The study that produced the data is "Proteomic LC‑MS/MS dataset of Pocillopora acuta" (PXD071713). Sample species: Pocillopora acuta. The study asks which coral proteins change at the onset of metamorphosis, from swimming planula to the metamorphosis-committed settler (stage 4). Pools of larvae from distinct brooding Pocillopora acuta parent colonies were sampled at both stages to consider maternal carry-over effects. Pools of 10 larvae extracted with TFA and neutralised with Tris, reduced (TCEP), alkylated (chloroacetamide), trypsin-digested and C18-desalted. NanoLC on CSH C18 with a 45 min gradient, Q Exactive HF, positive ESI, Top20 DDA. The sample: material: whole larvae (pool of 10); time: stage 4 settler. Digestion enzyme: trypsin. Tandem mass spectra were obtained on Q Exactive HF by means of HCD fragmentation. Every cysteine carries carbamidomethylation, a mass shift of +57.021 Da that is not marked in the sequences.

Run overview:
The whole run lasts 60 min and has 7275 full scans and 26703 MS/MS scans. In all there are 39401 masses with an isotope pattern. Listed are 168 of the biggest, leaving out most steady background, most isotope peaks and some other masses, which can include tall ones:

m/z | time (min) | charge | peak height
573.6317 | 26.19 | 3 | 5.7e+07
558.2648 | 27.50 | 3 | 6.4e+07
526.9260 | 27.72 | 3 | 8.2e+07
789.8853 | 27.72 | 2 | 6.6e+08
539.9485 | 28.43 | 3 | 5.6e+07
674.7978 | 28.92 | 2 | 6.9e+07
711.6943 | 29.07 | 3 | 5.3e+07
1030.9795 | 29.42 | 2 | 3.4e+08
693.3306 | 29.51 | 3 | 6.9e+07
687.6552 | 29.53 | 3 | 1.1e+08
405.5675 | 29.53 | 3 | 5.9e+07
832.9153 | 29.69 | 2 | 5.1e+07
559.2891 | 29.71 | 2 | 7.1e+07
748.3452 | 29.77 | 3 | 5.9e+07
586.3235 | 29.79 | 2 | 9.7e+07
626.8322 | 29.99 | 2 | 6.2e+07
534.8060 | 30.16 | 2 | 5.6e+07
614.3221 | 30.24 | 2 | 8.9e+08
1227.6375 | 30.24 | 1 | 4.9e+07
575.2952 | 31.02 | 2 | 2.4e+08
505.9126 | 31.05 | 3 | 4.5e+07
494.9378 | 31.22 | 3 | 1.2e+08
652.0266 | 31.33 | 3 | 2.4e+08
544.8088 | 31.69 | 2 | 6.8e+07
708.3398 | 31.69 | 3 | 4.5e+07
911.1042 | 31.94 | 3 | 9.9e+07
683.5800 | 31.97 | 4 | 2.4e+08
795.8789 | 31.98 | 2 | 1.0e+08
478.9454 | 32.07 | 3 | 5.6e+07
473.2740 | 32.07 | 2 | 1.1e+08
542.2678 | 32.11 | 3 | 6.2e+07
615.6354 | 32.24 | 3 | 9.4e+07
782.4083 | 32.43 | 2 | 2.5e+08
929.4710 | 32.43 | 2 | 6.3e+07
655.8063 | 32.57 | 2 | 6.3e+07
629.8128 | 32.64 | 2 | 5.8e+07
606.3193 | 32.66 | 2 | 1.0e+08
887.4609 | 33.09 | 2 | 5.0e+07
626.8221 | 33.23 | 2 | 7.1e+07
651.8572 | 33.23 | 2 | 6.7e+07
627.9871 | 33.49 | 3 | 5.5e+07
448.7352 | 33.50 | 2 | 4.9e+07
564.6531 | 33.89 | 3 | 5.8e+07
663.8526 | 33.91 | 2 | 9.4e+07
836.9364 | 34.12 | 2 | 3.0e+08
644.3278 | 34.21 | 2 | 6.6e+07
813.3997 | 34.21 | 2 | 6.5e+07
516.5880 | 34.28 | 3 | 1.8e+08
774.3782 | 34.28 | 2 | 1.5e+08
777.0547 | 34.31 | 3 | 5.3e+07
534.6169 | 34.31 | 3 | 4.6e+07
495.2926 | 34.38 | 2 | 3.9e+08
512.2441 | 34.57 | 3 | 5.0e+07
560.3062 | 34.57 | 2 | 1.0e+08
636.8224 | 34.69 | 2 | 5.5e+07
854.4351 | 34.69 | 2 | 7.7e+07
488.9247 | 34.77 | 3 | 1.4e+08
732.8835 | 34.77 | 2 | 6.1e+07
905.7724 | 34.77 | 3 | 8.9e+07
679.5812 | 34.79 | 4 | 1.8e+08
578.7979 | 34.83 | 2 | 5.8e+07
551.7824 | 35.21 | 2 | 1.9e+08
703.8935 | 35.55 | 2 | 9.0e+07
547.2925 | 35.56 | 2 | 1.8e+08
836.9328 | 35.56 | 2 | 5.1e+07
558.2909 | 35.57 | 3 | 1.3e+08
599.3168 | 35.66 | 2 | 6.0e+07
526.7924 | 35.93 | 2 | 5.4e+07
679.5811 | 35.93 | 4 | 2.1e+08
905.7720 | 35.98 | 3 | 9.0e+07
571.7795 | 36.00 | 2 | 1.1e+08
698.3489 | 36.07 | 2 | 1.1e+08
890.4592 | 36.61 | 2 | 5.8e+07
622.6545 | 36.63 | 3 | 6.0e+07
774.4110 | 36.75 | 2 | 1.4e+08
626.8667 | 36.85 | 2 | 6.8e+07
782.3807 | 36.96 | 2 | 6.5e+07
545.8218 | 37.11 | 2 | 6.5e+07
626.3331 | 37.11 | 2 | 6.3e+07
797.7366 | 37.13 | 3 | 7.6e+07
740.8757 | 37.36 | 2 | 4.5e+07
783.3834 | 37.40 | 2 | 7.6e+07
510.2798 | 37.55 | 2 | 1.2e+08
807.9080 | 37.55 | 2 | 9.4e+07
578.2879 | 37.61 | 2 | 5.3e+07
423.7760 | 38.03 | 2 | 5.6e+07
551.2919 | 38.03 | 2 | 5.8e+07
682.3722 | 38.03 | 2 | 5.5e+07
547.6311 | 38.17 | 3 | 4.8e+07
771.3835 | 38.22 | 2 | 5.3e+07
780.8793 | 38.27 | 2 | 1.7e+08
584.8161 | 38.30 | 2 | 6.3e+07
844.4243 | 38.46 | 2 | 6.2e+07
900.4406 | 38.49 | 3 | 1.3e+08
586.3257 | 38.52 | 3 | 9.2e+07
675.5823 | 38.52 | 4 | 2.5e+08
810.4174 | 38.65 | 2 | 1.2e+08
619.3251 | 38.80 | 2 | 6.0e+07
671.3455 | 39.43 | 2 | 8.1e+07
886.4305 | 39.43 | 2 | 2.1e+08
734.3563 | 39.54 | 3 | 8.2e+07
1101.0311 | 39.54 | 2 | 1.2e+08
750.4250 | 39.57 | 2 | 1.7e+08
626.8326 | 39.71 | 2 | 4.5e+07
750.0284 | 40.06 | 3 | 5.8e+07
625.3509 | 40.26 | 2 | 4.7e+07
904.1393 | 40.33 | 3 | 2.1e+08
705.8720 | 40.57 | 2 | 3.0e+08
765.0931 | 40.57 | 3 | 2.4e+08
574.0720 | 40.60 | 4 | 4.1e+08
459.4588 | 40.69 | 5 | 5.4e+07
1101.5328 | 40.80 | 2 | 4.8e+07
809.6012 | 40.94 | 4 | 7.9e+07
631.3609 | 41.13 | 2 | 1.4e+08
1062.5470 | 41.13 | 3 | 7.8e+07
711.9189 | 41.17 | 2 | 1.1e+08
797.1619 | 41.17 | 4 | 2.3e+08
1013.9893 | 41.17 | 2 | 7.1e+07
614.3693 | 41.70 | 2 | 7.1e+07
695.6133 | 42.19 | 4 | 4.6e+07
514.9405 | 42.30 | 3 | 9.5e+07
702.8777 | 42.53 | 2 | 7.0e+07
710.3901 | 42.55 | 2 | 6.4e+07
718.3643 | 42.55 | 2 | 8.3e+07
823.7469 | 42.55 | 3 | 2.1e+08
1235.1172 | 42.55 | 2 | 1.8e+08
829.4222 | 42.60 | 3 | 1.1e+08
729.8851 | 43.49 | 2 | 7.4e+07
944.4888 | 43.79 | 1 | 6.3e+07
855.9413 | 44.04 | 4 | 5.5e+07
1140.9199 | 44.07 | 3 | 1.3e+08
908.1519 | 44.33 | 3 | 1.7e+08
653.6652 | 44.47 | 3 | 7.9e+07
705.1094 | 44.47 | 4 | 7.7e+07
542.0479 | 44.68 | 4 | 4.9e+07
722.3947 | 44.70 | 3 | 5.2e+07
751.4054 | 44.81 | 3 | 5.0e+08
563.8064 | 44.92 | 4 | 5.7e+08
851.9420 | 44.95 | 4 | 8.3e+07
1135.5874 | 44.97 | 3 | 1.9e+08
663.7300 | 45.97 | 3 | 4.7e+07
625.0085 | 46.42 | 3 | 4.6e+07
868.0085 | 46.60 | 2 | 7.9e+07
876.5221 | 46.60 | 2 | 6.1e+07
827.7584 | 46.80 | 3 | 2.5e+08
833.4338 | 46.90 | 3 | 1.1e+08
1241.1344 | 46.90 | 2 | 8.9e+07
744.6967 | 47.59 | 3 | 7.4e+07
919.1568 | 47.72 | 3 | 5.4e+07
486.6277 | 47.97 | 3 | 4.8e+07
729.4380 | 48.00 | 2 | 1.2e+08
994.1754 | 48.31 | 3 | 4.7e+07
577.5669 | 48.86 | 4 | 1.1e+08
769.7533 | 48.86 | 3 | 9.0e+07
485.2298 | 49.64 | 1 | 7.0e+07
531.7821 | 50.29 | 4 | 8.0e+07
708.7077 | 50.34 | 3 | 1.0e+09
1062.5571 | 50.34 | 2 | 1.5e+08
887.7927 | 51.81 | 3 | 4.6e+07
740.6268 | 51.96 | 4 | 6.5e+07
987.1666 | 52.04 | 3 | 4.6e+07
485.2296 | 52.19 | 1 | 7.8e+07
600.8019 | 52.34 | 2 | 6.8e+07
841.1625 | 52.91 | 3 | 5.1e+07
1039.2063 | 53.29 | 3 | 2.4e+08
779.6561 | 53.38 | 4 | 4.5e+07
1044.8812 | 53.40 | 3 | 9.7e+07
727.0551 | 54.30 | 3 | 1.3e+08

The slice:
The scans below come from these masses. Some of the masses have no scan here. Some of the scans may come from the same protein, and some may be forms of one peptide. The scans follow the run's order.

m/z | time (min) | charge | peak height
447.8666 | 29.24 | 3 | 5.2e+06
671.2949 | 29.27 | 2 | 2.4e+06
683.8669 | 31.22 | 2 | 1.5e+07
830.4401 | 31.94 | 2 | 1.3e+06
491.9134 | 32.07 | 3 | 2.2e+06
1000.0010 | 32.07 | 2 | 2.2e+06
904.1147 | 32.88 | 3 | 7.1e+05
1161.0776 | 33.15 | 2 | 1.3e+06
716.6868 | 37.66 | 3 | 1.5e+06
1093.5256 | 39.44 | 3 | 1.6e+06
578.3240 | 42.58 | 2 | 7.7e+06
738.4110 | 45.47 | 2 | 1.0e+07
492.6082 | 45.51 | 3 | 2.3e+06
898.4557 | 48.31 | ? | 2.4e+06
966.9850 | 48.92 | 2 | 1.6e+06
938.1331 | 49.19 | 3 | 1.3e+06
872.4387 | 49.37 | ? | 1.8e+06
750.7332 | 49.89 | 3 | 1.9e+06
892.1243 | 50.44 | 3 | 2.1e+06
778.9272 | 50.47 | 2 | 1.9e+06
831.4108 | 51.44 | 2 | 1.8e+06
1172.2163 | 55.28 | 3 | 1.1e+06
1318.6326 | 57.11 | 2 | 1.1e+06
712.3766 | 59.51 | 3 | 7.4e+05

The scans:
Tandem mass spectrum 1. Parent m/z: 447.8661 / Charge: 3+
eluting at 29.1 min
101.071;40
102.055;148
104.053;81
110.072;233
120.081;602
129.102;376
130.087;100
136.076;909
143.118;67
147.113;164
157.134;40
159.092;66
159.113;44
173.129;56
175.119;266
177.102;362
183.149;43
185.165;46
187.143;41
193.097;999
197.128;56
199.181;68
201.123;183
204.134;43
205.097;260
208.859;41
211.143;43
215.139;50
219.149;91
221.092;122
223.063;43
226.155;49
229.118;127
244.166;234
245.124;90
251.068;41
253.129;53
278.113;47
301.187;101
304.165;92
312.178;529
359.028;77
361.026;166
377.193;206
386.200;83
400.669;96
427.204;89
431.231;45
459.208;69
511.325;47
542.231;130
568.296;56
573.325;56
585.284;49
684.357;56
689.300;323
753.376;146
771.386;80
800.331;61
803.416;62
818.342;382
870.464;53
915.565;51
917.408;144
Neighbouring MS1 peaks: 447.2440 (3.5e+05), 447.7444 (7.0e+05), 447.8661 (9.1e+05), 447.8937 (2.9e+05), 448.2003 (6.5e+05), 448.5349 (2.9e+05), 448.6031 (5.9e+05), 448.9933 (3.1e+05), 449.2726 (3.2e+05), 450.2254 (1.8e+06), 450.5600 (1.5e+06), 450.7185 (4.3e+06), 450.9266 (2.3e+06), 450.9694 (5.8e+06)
Peptide: GYGFVEFDDHR, probability 99%
Labelled peaks:
- 102.055: immonium E
- 110.072: immonium H
- 120.081: immonium F
- 136.076: immonium Y
- 175.119: y1
- 177.102: int(GF-28)
- 193.097: a2
- 201.123: int(VE-28)
- 205.097: int(GF)
- 221.092: b2
- 229.118: int(VE)
- 278.113: b3
- 304.165: int(GFV)
- 312.178: y2
- 400.669: y6-18^2
- 427.204: y3
- 459.208: y7^2
- 542.231: y4
- 689.300: y5
- 800.331: y6-18
- 818.342: y6
- 917.408: y7

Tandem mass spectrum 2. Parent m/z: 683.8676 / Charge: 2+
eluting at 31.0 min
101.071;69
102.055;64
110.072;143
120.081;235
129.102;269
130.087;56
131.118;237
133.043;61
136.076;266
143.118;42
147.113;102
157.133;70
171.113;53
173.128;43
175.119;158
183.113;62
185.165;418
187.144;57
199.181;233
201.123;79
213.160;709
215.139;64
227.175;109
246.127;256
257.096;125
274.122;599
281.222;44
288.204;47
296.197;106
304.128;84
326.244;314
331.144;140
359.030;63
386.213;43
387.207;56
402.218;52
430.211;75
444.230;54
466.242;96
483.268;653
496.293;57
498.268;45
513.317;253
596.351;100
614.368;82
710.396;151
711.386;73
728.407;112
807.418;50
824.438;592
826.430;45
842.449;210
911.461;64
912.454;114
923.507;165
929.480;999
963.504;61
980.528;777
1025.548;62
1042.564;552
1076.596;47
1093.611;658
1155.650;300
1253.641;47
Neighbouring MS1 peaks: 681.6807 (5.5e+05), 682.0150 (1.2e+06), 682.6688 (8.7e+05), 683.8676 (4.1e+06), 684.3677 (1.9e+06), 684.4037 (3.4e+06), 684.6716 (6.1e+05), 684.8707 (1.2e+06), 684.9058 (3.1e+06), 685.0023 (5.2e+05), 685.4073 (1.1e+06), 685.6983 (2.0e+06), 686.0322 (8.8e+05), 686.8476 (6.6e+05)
Peptide: ICLGVNNLPGGPR, probability 99%
Labelled peaks:
- 133.043: immonium C(cam)
- 175.119: y1
- 246.127: a2
- 274.122: b2
- 331.144: int(CLG)
- 386.213: y4
- 387.207: b3
- 430.211: int(CLGV)
- 444.230: b4
- 466.242: y5-17
- 483.268: y5
- 596.351: y6
- 710.396: y7
- 807.418: y8-17
- 824.438: y8
- 923.507: y9
- 963.504: b9-18
- 980.528: y10
- 1093.611: y11
- 1253.641: y12
Likely co-fragmented peptide: LVIISNNTPQLR/2 at m/z 684.40, with b2 213.160, y2 288.204, b3 326.244, y4 513.317, y6 728.407, y7 842.449, y8 929.480, y9 1042.564, y10 1155.650

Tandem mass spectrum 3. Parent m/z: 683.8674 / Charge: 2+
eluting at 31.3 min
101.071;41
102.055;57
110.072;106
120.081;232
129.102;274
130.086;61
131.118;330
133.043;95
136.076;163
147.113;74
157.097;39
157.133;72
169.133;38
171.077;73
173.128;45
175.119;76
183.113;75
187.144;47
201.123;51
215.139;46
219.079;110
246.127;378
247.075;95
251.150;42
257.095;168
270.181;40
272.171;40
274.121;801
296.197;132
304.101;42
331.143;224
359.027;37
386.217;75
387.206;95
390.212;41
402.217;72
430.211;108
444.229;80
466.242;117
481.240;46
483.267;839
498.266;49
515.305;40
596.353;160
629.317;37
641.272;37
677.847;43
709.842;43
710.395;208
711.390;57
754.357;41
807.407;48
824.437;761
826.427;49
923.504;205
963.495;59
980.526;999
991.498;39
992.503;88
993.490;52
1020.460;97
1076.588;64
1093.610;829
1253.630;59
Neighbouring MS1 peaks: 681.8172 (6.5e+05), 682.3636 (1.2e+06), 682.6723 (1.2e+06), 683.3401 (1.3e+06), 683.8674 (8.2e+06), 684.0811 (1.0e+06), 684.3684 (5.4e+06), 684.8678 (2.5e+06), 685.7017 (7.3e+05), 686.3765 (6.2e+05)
The same precursor as scan 2 and at about the same time. Shared peaks include that scan's y5, y6, y7, y8, y9, y10, y11 and y12.
Peptide: ICLGVNNLPGGPR, probability 99%
Labelled peaks:
- 129.102: int(GV-28)
- 133.043: immonium C(cam)
- 157.097: int(GV)
- 175.119: y1
- 246.127: a2
- 270.181: int(LGV)
- 272.171: y2
- 274.121: b2
- 331.143: int(CLG)
- 386.217: y4
- 387.206: b3
- 430.211: int(CLGV)
- 444.229: b4
- 466.242: y5-17
- 483.267: y5
- 596.353: y6
- 710.395: y7
- 754.357: b7-17
- 807.407: y8-17
- 824.437: y8
- 923.504: y9
- 980.526: y10
- 1076.588: y11-17
- 1093.610: y11
- 1253.630: y12

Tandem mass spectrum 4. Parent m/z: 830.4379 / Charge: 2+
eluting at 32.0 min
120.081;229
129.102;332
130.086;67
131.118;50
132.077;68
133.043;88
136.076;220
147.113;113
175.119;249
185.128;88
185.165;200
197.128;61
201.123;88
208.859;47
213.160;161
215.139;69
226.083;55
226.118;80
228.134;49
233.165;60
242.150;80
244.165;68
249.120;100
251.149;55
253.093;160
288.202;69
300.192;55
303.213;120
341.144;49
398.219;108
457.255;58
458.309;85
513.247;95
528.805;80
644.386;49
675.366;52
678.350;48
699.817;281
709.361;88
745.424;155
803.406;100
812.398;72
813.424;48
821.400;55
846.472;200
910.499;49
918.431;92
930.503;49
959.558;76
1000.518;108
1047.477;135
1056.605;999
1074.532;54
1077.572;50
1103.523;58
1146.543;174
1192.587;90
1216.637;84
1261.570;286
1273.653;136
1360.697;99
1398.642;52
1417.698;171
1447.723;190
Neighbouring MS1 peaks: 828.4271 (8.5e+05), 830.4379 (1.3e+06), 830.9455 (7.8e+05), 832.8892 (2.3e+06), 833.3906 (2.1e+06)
Peptide: VISSGCPLTTADIVAR, probability 99%
Labelled peaks:
- 133.043: immonium C(cam)
- 175.119: y1
- 185.165: a2
- 213.160: b2
- 300.192: b3
- 458.309: y4
- 528.805: y10^2
- 745.424: y7
- 846.472: y8
- 959.558: y9
- 1056.605: y10
- 1216.637: y11
- 1273.653: y12
- 1360.697: y13
- 1447.723: y14
Likely co-fragmented peptide: FLHDVEDEEAWIR/2 at m/z 829.90, with y2 288.202, b3 398.219, b4 513.247, y6 803.406, y7 918.431, y8 1047.477, y9 1146.543, y10 1261.570

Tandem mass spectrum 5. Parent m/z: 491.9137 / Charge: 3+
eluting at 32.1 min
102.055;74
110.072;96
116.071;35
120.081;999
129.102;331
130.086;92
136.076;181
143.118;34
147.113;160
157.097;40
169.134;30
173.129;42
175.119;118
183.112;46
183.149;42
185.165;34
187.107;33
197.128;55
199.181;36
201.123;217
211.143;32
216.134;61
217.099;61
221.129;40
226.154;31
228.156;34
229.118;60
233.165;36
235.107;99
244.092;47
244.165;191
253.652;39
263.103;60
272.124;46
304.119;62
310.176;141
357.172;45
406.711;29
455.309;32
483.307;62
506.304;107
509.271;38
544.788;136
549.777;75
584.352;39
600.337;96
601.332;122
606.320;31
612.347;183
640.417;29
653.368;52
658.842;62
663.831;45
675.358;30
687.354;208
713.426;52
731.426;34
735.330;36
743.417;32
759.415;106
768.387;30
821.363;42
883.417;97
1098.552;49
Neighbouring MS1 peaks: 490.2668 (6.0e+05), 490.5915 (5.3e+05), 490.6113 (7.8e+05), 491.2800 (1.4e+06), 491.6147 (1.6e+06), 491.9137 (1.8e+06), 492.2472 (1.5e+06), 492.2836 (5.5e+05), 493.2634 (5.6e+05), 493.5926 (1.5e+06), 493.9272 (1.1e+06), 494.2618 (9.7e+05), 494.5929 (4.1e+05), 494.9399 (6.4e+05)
Peptide: FDISKDDFPVYK, probability 99%
Labelled peaks:
- 120.081: immonium F
- 129.102: y1-18
- 130.086: y1-17
- 136.076: immonium Y
- 147.113: y1
- 169.134: int(PV-28)
- 173.129: int(IS-28)
- 183.112: int(IS-18)
- 197.128: int(PV)
- 201.123: int(IS)
- 216.134: int(SK)
- 229.118: int(DI)
- 235.107: a2
- 253.652: y4^2
- 263.103: b2
- 310.176: y2
- 506.304: y4
- 549.777: y9^2
- 606.320: y10^2
- 653.368: y5
- 663.831: y11^2
- 768.387: y6
- 821.363: b7
- 883.417: y7
- 1098.552: y9

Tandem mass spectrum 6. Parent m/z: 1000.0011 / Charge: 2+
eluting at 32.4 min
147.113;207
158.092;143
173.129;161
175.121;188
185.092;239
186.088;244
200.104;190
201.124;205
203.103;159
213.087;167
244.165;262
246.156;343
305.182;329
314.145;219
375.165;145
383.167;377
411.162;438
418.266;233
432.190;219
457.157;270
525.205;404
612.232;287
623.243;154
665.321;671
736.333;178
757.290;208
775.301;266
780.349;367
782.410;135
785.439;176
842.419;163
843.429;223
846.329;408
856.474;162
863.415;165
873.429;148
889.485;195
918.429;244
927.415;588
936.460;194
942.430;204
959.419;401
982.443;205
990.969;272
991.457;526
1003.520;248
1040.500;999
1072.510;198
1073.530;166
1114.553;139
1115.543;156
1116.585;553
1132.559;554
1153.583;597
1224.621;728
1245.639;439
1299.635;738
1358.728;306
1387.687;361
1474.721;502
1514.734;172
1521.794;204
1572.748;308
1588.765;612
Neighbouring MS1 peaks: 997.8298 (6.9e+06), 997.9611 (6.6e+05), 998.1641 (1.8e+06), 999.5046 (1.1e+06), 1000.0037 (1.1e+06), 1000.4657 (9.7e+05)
Peptide: NAAGYYLIENSNGNVIGTK as its M+1 isotope, probability 99%
Labelled peaks:
- 147.113: y1
- 158.092: a2
- 186.088: b2
- 200.104: int(AAG)
- 305.182: y3
- 314.145: b4
- 418.266: y4
- 623.243: b6-17
- 736.333: b7-17
- 889.485: y9
- 1003.520: y10
- 1114.553: y11-18
- 1115.543: y11-17
- 1132.559: y11
- 1245.639: y12
- 1358.728: y13
- 1521.794: y14

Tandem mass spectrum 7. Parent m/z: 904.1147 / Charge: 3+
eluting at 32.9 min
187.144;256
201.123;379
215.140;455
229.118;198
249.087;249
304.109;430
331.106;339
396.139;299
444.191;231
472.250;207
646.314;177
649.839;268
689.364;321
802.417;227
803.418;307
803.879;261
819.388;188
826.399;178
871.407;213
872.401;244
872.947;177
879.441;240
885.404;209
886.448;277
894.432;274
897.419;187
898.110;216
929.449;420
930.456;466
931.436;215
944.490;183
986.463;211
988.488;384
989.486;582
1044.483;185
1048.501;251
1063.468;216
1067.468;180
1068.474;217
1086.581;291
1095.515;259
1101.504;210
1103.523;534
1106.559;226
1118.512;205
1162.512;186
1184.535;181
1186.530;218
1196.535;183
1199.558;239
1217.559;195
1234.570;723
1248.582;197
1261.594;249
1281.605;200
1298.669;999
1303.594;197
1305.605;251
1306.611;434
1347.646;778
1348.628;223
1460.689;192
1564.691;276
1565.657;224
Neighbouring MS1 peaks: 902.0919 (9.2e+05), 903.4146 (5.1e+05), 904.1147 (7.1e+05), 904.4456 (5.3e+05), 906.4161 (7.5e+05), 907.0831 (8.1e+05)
Peptide: SQGQHSYQFVVVGGGAGGLAM(ox)ASTLNR as its M+2 isotope, probability 40%
Labelled peaks:
- 646.314: y14^2
- 879.441: y8
- 1063.468: b9
- 1103.523: b23^2
- 1106.559: y11
- 1162.512: b10
- 1261.594: b11

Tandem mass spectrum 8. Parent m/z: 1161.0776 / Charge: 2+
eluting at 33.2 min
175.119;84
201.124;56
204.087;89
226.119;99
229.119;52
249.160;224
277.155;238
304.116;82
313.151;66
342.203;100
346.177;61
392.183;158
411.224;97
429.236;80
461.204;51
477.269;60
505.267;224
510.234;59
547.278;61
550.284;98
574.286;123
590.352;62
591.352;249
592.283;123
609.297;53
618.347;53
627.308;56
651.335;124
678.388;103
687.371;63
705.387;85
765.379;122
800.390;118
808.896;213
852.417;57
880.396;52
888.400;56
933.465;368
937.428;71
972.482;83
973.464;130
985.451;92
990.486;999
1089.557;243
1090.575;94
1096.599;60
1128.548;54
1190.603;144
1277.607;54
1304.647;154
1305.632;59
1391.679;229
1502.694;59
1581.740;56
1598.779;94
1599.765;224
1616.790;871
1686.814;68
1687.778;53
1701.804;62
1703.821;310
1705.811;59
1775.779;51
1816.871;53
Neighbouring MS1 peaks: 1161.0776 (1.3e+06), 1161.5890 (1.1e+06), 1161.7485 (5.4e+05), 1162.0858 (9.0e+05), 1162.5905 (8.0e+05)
Peptide: LYLDLSPQSNTVGPANTSNTTK, probability 90%
Labelled peaks:
- 201.124: int(LS)
- 226.119: int(PQ)
- 229.119: int(LD)
- 249.160: a2
- 277.155: b2
- 313.151: int(SPQ)
- 342.203: int(LDL)
- 392.183: int(YLD)
- 429.236: int(LDLS)
- 477.269: a4
- 505.267: b4
- 550.284: y5
- 590.352: a5
- 618.347: b5
- 627.308: int(PQSNTV)
- 651.335: y6
- 687.371: b6-18
- 705.387: b6
- 765.379: y7
- 800.390: y16-17^2
- 808.896: y16^2
- 852.417: y17^2
- 933.465: y9
- 972.482: y10-18
- 973.464: y10-17
- 990.486: y10
- 1089.557: y11
- 1190.603: y12
- 1304.647: y13
- 1391.679: y14
- 1598.779: y16-18
- 1599.765: y16-17
- 1616.790: y16
- 1703.821: y17

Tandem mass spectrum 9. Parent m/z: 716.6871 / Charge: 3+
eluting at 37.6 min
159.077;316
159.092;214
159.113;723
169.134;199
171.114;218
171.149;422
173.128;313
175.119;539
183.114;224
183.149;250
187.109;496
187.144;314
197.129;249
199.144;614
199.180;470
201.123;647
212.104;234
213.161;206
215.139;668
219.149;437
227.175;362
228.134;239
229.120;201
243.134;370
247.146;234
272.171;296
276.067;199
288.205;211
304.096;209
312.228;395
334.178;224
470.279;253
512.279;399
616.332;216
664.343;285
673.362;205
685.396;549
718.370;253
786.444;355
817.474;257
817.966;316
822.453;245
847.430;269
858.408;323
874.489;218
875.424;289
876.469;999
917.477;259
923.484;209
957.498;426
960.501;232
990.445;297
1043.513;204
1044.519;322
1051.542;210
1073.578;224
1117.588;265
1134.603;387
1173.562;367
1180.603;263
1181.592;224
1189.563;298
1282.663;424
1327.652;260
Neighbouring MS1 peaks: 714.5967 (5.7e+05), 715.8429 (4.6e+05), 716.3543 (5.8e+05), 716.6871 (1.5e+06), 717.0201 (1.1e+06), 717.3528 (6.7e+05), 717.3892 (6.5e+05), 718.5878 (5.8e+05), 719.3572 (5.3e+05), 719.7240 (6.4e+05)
Peptide: SVFVDCLFEQTHPEIQAK, probability 99%
Labelled peaks:
- 159.113: a2
- 187.109: b2
- 201.123: y2-17
- 334.178: b3
- 664.343: y11^2
- 685.396: y6
- 822.453: y7
- 858.408: y14^2
- 923.484: y8
- 1051.542: y9
- 1180.603: y10
- 1327.652: y11

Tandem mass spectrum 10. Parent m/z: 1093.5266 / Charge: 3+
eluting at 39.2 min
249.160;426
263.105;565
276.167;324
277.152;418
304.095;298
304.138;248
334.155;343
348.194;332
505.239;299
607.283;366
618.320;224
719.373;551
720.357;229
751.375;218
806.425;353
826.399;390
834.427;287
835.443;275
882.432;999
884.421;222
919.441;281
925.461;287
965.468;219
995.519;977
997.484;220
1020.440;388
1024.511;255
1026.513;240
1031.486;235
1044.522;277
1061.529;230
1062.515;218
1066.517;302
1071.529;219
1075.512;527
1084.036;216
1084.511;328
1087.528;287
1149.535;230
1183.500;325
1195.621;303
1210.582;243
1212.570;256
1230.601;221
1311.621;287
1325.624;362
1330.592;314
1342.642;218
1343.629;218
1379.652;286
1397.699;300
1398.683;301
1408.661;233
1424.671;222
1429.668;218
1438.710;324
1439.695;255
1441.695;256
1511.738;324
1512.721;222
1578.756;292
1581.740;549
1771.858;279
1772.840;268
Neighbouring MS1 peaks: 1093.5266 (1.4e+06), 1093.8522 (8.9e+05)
Peptide: YLAIDPNGTVYM(ox)SPTQNSDTVIYTINDTR, probability 90%
Labelled peaks:
- 249.160: a2
- 276.167: y2
- 277.152: b2
- 348.194: b3
- 505.239: y4
- 618.320: y5
- 719.373: y6
- 826.399: b8-18
- 882.432: y7
- 919.441: y16^2
- 995.519: y8
- 1026.513: b10-18
- 1044.522: b10
- 1087.528: p-18^3
- 1195.621: y10
- 1343.629: y24-17^2
- 1397.699: y12
- 1441.695: b13
- 1511.738: y13

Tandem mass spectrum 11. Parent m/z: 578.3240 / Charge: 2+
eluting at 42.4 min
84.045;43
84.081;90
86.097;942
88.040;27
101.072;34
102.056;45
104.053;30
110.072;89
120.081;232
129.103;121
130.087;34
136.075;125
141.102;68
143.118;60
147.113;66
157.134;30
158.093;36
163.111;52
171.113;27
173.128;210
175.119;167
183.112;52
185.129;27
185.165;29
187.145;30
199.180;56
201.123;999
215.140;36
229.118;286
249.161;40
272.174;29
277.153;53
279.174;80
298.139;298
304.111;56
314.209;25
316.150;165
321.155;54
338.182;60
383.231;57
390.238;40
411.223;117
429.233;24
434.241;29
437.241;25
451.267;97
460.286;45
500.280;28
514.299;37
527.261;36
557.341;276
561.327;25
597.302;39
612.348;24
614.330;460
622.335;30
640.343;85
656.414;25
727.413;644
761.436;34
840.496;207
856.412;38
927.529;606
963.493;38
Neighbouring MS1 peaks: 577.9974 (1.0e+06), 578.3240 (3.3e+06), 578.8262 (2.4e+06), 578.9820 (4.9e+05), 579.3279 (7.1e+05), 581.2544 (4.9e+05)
Peptide: DLSIIYLYR, probability 99%
Labelled peaks:
- 86.097: immonium L/I
- 88.040: a1
- 136.075: immonium Y
- 158.093: y1-17
- 175.119: y1
- 201.123: a2
- 229.118: b2
- 249.161: int(IY-28)
- 277.153: int(IY)
- 298.139: b3-18
- 314.209: int(LSI)
- 316.150: b3
- 321.155: y2-17
- 338.182: y2
- 390.238: int(IIY)
- 411.223: b4-18
- 429.233: b4
- 434.241: y3-17
- 451.267: y3
- 597.302: y4-17
- 614.330: y4
- 727.413: y5
- 840.496: y6
- 927.529: y7

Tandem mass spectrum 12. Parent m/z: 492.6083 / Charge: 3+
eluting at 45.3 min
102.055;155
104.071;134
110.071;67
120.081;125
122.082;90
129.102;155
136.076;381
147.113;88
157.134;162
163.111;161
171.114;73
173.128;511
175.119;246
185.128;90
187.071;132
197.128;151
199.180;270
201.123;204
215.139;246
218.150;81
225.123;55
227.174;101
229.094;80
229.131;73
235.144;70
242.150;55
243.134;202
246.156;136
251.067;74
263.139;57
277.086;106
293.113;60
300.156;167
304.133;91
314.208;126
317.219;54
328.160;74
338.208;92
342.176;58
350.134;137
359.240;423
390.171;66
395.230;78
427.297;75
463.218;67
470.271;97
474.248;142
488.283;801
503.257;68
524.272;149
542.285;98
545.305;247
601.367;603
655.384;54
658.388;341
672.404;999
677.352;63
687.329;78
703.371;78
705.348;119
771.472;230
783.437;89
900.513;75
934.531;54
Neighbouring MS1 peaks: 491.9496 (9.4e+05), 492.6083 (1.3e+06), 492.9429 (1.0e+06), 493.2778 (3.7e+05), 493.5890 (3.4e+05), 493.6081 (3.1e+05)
Peptide: ELLGEYVALELAR, probability 99%
Labelled peaks:
- 102.055: a1
- 136.076: immonium Y
- 157.134: int(AL-28)
- 171.114: int(LG)
- 175.119: y1
- 185.128: int(AL)
- 187.071: int(GE)
- 199.180: int(LL-28)
- 215.139: a2
- 225.123: b2-18
- 227.174: int(LL)
- 229.131: y2-17
- 235.144: int(YV-28)
- 243.134: b2
- 246.156: y2
- 263.139: int(YV)
- 293.113: int(EY)
- 300.156: int(LGE)
- 338.208: b3-18
- 350.134: int(GEY)
- 359.240: y3
- 395.230: b4-18
- 463.218: int(LGEY)
- 470.271: y4-18
- 488.283: y4
- 524.272: b5-18
- 542.285: b5
- 601.367: y5
- 655.384: y6-17
- 672.404: y6
- 677.352: a6
- 687.329: b6-18
- 705.348: b6
- 771.472: y7
- 934.531: y8

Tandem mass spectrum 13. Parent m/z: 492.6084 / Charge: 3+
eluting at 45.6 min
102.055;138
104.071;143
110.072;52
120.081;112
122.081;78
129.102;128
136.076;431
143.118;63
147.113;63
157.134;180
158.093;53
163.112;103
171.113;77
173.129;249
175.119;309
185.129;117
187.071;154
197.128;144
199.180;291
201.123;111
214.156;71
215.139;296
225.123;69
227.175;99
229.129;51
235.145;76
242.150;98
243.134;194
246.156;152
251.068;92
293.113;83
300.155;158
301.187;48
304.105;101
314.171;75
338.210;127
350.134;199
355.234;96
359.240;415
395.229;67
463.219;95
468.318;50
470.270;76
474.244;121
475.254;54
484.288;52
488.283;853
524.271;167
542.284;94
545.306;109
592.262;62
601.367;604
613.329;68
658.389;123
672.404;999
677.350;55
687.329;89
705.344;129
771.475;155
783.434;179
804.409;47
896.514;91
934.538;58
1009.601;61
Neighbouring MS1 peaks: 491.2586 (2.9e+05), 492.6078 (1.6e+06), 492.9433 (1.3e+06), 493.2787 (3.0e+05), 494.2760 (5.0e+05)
The same precursor as scan 12 and at about the same time. The peaks in common include that scan's y1, y2, y3, y4, y5, y6, y7 and y8.
Peptide: ELLGEYVALELAR, probability 99%
Labelled peaks:
- 102.055: a1
- 136.076: immonium Y
- 143.118: int(LG-28)
- 157.134: int(AL-28)
- 158.093: y1-17
- 171.113: int(LG)
- 175.119: y1
- 185.129: int(AL)
- 187.071: int(GE)
- 199.180: int(LL-28)
- 215.139: a2
- 225.123: b2-18
- 227.175: int(LL)
- 229.129: y2-17
- 243.134: b2
- 246.156: y2
- 293.113: int(EY)
- 300.155: int(LGE)
- 301.187: y5^2
- 314.171: int(ALE)
- 338.210: b3-18
- 350.134: int(GEY)
- 359.240: y3
- 395.229: b4-18
- 463.219: int(LGEY)
- 470.270: y4-18
- 488.283: y4
- 524.271: b5-18
- 542.284: b5
- 601.367: y5
- 672.404: y6
- 677.350: a6
- 687.329: b6-18
- 705.344: b6
- 771.475: y7
- 804.409: b7
- 934.538: y8

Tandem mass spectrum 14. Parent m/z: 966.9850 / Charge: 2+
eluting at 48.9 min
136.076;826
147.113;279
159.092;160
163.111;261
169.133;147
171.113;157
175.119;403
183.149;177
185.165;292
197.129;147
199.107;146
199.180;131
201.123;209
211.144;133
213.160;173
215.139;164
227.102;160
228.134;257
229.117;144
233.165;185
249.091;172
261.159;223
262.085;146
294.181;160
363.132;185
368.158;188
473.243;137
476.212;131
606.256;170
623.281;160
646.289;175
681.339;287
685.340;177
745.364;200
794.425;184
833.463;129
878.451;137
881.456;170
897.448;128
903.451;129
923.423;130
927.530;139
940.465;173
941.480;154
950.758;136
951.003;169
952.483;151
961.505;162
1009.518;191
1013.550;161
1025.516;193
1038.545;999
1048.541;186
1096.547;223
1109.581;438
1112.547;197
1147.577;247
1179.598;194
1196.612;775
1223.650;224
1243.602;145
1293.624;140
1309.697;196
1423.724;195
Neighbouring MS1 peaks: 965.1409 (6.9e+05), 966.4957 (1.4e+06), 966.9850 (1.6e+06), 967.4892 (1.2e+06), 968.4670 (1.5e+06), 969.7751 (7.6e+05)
Peptide: unassigned

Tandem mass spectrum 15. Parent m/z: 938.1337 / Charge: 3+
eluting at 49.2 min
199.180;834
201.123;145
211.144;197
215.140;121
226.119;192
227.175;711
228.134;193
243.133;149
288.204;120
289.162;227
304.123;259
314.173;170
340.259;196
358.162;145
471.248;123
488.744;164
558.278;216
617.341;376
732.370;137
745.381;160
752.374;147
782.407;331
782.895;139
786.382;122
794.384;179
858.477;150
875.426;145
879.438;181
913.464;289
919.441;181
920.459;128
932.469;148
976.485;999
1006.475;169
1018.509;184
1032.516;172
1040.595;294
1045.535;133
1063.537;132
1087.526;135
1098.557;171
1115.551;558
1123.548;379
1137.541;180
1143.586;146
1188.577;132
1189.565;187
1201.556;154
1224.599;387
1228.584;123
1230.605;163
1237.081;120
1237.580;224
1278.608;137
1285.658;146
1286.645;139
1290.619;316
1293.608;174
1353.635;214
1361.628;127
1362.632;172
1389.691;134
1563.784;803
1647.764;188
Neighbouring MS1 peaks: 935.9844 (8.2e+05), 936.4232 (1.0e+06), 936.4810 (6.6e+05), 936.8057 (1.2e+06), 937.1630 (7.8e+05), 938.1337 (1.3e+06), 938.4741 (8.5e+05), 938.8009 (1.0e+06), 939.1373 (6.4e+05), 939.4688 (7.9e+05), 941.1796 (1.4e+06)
Peptide: LILAEFDFNGEPLETFPFDQGKER, probability 99%
Labelled peaks:
- 199.180: a2
- 211.144: int(PL)
- 215.140: int(LE-28)
- 227.175: b2
- 243.133: int(LE)
- 314.173: int(LAE)
- 340.259: b3
- 488.744: y8^2
- 617.341: y5
- 732.370: y6
- 782.407: y13^2
- 875.426: y15^2
- 879.438: y7
- 932.469: p-17^3
- 976.485: y8
- 1045.535: b9-18
- 1063.537: b9
- 1123.548: y9
- 1201.556: y20^2
- 1224.599: y10
- 1237.081: y21^2
- 1237.580: y21^2 iso1
- 1293.608: y22^2
- 1353.635: y11
- 1563.784: y13

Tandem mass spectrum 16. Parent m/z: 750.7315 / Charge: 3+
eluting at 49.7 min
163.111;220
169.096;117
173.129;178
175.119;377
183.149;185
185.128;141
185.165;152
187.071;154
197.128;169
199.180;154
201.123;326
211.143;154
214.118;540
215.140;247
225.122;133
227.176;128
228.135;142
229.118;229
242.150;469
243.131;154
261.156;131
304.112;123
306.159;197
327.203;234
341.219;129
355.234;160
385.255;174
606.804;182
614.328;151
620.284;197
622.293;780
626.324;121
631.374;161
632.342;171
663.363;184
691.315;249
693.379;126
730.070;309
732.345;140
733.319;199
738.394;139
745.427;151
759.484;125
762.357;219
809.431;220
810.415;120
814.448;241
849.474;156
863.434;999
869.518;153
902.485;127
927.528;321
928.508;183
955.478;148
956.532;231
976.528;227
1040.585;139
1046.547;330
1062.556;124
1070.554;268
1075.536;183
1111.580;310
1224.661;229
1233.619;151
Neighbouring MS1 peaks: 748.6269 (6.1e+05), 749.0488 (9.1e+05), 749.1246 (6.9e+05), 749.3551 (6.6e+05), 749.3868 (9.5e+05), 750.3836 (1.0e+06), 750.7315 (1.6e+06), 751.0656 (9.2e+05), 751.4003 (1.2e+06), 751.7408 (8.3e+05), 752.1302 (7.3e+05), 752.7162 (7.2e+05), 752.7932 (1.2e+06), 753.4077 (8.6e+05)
Peptide: AGLFGSVIVTGGNTLLQGFNER, probability 90%
Labelled peaks:
- 175.119: y1
- 242.150: b3
- 355.234: int(LLQ)
- 614.328: b7-18
- 622.293: y5
- 632.342: b7
- 732.345: y6-18
- 733.319: y6-17
- 745.427: b8
- 863.434: y7
- 927.528: b10-18
- 976.528: y8

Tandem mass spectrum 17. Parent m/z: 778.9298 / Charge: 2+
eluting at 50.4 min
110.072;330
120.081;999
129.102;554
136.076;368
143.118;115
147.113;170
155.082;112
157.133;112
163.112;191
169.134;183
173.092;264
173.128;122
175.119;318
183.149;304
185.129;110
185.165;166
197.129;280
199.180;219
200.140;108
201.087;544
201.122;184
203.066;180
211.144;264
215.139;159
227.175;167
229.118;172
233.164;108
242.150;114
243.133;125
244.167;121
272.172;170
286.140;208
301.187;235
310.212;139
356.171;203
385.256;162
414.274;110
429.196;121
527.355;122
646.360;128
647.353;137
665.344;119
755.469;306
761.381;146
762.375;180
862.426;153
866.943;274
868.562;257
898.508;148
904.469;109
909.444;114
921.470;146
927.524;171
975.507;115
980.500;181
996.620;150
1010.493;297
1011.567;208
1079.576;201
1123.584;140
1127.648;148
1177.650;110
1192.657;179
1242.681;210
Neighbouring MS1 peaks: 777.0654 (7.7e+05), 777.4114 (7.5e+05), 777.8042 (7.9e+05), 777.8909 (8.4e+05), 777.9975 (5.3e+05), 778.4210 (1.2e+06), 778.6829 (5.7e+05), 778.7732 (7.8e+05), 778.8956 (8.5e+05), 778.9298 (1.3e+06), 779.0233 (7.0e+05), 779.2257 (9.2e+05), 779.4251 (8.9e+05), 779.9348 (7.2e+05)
Peptide: unknown

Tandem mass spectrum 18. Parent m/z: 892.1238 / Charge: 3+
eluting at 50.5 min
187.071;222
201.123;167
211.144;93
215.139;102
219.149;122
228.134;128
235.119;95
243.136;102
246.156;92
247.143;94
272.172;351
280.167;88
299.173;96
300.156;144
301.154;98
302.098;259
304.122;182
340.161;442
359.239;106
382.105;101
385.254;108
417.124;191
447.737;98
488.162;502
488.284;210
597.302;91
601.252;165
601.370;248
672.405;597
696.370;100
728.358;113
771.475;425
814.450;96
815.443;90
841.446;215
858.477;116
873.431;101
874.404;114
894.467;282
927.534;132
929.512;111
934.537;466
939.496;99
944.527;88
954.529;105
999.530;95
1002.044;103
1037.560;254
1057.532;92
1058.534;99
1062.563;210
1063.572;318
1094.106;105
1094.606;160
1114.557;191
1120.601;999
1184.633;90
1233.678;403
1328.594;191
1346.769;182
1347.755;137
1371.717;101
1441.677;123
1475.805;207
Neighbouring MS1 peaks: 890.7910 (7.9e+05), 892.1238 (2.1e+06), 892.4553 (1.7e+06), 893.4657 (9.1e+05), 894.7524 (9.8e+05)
Compared with scan 13, this peptide measures about 1198.55 Da heavier. The peaks in common include that scan's y2, y3, y4, y5, y6, y7 and y8. Moved by the same mass: scan 13's b2 to 1441.677 (b14 here).
Peptide: DADDAIADLNGKELLGEYVALELAR, probability 99%
Labelled peaks:
- 187.071: b2
- 215.139: int(EL-28)
- 228.134: int(LN)
- 243.136: int(EL)
- 246.156: y2
- 300.156: int(DAI)
- 302.098: b3
- 359.239: y3
- 417.124: b4
- 488.162: b5
- 488.284: y4
- 601.252: b6
- 601.370: y5
- 672.405: y6
- 771.475: y7
- 934.537: y8
- 944.527: y17^2
- 1002.044: y18^2
- 1037.560: y19^2
- 1063.572: y9
- 1094.106: y20^2
- 1094.606: y20^2 iso1
- 1120.601: y10
- 1233.678: y11
- 1328.594: b13
- 1346.769: y12
- 1441.677: b14
- 1475.805: y13

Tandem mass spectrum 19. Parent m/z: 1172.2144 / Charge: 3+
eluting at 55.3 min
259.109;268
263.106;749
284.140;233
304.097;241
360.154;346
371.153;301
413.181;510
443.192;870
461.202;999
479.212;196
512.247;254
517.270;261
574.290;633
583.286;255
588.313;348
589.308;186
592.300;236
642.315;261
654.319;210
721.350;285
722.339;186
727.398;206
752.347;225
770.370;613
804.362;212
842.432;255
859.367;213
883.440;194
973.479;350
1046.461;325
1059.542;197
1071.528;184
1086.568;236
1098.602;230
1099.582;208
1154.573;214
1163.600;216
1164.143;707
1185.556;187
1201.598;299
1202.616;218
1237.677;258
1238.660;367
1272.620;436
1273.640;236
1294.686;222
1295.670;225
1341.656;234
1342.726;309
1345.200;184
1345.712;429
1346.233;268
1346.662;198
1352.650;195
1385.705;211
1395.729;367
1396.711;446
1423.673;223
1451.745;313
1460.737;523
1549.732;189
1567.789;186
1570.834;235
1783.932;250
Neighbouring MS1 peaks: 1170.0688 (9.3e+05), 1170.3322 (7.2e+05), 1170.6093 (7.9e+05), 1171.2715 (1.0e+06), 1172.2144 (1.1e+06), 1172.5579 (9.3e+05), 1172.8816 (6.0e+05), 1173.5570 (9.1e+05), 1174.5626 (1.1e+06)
Peptide: FFHEEQDLPTTTYDIEYLADLMDNPDLIR, probability 90%
Labelled peaks:
- 592.300: y10-18^2
- 727.398: y6
- 842.432: y7
- 973.479: y8
- 1046.461: b8
- 1086.568: y9
- 1201.598: y10
- 1272.620: y11
- 1385.705: y12

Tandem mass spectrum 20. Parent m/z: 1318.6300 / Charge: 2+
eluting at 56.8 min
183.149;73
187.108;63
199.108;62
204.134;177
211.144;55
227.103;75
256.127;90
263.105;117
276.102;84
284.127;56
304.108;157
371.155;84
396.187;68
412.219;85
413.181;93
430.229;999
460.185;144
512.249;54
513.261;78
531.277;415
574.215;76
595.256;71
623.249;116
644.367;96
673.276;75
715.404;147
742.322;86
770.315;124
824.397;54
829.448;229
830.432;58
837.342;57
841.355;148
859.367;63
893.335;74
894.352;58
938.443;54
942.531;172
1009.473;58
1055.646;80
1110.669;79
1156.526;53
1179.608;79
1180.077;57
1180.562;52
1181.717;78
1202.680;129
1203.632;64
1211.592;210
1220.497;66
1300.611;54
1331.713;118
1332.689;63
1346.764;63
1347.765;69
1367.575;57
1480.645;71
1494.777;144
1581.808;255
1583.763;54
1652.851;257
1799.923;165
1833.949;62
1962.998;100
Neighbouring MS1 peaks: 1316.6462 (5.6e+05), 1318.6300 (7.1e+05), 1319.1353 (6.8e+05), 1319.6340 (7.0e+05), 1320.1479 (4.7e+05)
Peptide: DVPASGM(ox)YFASYEFLLNALTPEGK, probability 99%
Labelled peaks:
- 187.108: a2
- 199.108: int(TP)
- 204.134: y2
- 227.103: int(PE)
- 284.127: int(PEG)
- 412.219: y4-18
- 430.229: y4
- 460.185: int(PASGM(ox))
- 513.261: y5-18
- 531.277: y5
- 623.249: int(PASGM(ox)Y)
- 644.367: y6
- 715.404: y7
- 829.448: y8
- 837.342: b8
- 942.531: y9
- 1202.680: y11
- 1211.592: y22^2
- 1331.713: y12
- 1494.777: y13
- 1581.808: y14
- 1652.851: y15
- 1799.923: y16
- 1962.998: y17

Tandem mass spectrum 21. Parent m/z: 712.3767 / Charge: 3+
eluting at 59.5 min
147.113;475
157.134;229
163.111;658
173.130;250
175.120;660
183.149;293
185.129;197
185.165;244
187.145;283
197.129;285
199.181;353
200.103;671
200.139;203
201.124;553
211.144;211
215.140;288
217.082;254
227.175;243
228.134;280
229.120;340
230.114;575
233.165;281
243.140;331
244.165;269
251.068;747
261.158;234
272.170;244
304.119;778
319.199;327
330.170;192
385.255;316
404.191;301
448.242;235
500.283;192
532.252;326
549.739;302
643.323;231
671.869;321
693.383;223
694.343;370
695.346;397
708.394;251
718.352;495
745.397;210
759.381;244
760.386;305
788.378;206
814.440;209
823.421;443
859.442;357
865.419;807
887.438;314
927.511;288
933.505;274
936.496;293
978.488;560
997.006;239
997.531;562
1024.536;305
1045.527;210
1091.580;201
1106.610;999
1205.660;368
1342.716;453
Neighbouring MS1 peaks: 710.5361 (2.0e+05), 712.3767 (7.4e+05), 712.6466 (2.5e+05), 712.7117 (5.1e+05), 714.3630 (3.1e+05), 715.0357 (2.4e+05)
Peptide: AAGAFDLFHVGLLDFLETAK, probability 99%
Labelled peaks:
- 147.113: y1
- 200.103: b3
- 200.139: y2-18
- 201.124: y2-17
- 319.199: y3
- 448.242: y4
- 671.869: y12^2
- 708.394: y6
- 745.397: y13^2
- 823.421: y7
- 936.496: y8
- 997.006: y18^2
- 1106.610: y10
- 1205.660: y11
- 1342.716: y12

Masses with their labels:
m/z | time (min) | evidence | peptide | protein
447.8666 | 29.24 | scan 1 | GYGFVEFDDHR | RRM domain-containing protein (A0A3M6TYB2)
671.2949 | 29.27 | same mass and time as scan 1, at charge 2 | GYGFVEFDDHR | RRM domain-containing protein (A0A3M6TYB2)
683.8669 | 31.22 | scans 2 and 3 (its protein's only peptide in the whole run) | ICLGVNNLPGGPR | Uncharacterized protein (A0AAU9VTQ3) (rests on one peptide)
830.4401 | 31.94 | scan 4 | VISSGCPLTTADIVAR | ethanolamine-phosphate cytidylyltransferase (A0A3M6UEB6)
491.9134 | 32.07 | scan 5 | FDISKDDFPVYK | Endoplasmic reticulum resident protein 29 (A0AAU9WEA6)
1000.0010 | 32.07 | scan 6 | NAAGYYLIENSNGNVIGTK as its M+1 isotope | Uncharacterized protein (A0A3M6UNA0)
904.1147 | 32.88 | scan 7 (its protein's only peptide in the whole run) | SQGQHSYQFVVVGGGAGGLAM(ox)ASTLNR as its M+2 isotope (only a guess) | Sulfide:quinone oxidoreductase, mitochondrial (A0A3M6V267), if the peptide is right (rests on one peptide)
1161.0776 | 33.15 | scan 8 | LYLDLSPQSNTVGPANTSNTTK | Uncharacterized protein (A0A3M6UNA0)
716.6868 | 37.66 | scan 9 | SVFVDCLFEQTHPEIQAK | 116 kDa U5 small nuclear ribonucleoprotein component (A0A3M6TCC4)
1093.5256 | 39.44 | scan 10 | YLAIDPNGTVYM(ox)SPTQNSDTVIYTINDTR | Uncharacterized protein (A0A3M6UNA0)
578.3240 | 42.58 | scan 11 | DLSIIYLYR | Uncharacterized protein (A0A3M6UNA0)
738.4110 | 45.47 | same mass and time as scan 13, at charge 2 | ELLGEYVALELAR | RRM domain-containing protein (A0A3M6TYB2)
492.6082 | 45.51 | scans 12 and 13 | ELLGEYVALELAR | RRM domain-containing protein (A0A3M6TYB2)
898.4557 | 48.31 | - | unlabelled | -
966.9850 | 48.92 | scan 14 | unlabelled | -
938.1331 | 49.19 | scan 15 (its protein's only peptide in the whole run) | LILAEFDFNGEPLETFPFDQGKER | Sulfide:quinone oxidoreductase, mitochondrial (A0A3M6V267) (rests on one peptide)
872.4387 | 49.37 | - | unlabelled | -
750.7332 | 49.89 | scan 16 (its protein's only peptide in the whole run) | AGLFGSVIVTGGNTLLQGFNER | Actin-like protein 6A (A0A3M6UVI9) (rests on one peptide)
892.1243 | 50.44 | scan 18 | DADDAIADLNGKELLGEYVALELAR | RRM domain-containing protein (A0A3M6TYB2)
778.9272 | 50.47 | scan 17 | unlabelled | -
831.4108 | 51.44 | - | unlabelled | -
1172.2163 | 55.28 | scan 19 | FFHEEQDLPTTTYDIEYLADLMDNPDLIR | 116 kDa U5 small nuclear ribonucleoprotein component (A0A3M6TCC4)
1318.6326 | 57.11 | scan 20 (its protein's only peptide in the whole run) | DVPASGM(ox)YFASYEFLLNALTPEGK | Mitochondrial carnitine/acylcarnitine carrier protein (A0A3M6T6L6) (rests on one peptide)
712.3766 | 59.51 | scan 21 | AAGAFDLFHVGLLDFLETAK | ethanolamine-phosphate cytidylyltransferase (A0A3M6UEB6)

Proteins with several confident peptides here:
- Scans 1, 12, 13 and 18: 3 peptides of RRM domain-containing protein (pdam_00000505, A0A3M6TYB2, Pocillopora damicornis). These scans cover residues 102-137 of its 344 residues.
- Scans 4 and 21: 2 peptides of ethanolamine-phosphate cytidylyltransferase (pdam_00003680, A0A3M6UEB6, Pocillopora damicornis). These scans cover residues 214-233 and 327-342 of its 379 residues.
- Scans 6, 8, 10 and 11: 4 peptides of Uncharacterized protein (pdam_00007284, A0A3M6UNA0, Pocillopora damicornis). These scans cover residues 107-125, 156-193 and 201-222 of its 232 residues.
- Scans 9 and 19: 2 peptides of 116 kDa U5 small nuclear ribonucleoprotein component (pdam_00008167, A0A3M6TCC4, Pocillopora damicornis). These scans cover residues 97-125 and 138-155 of its 969 residues.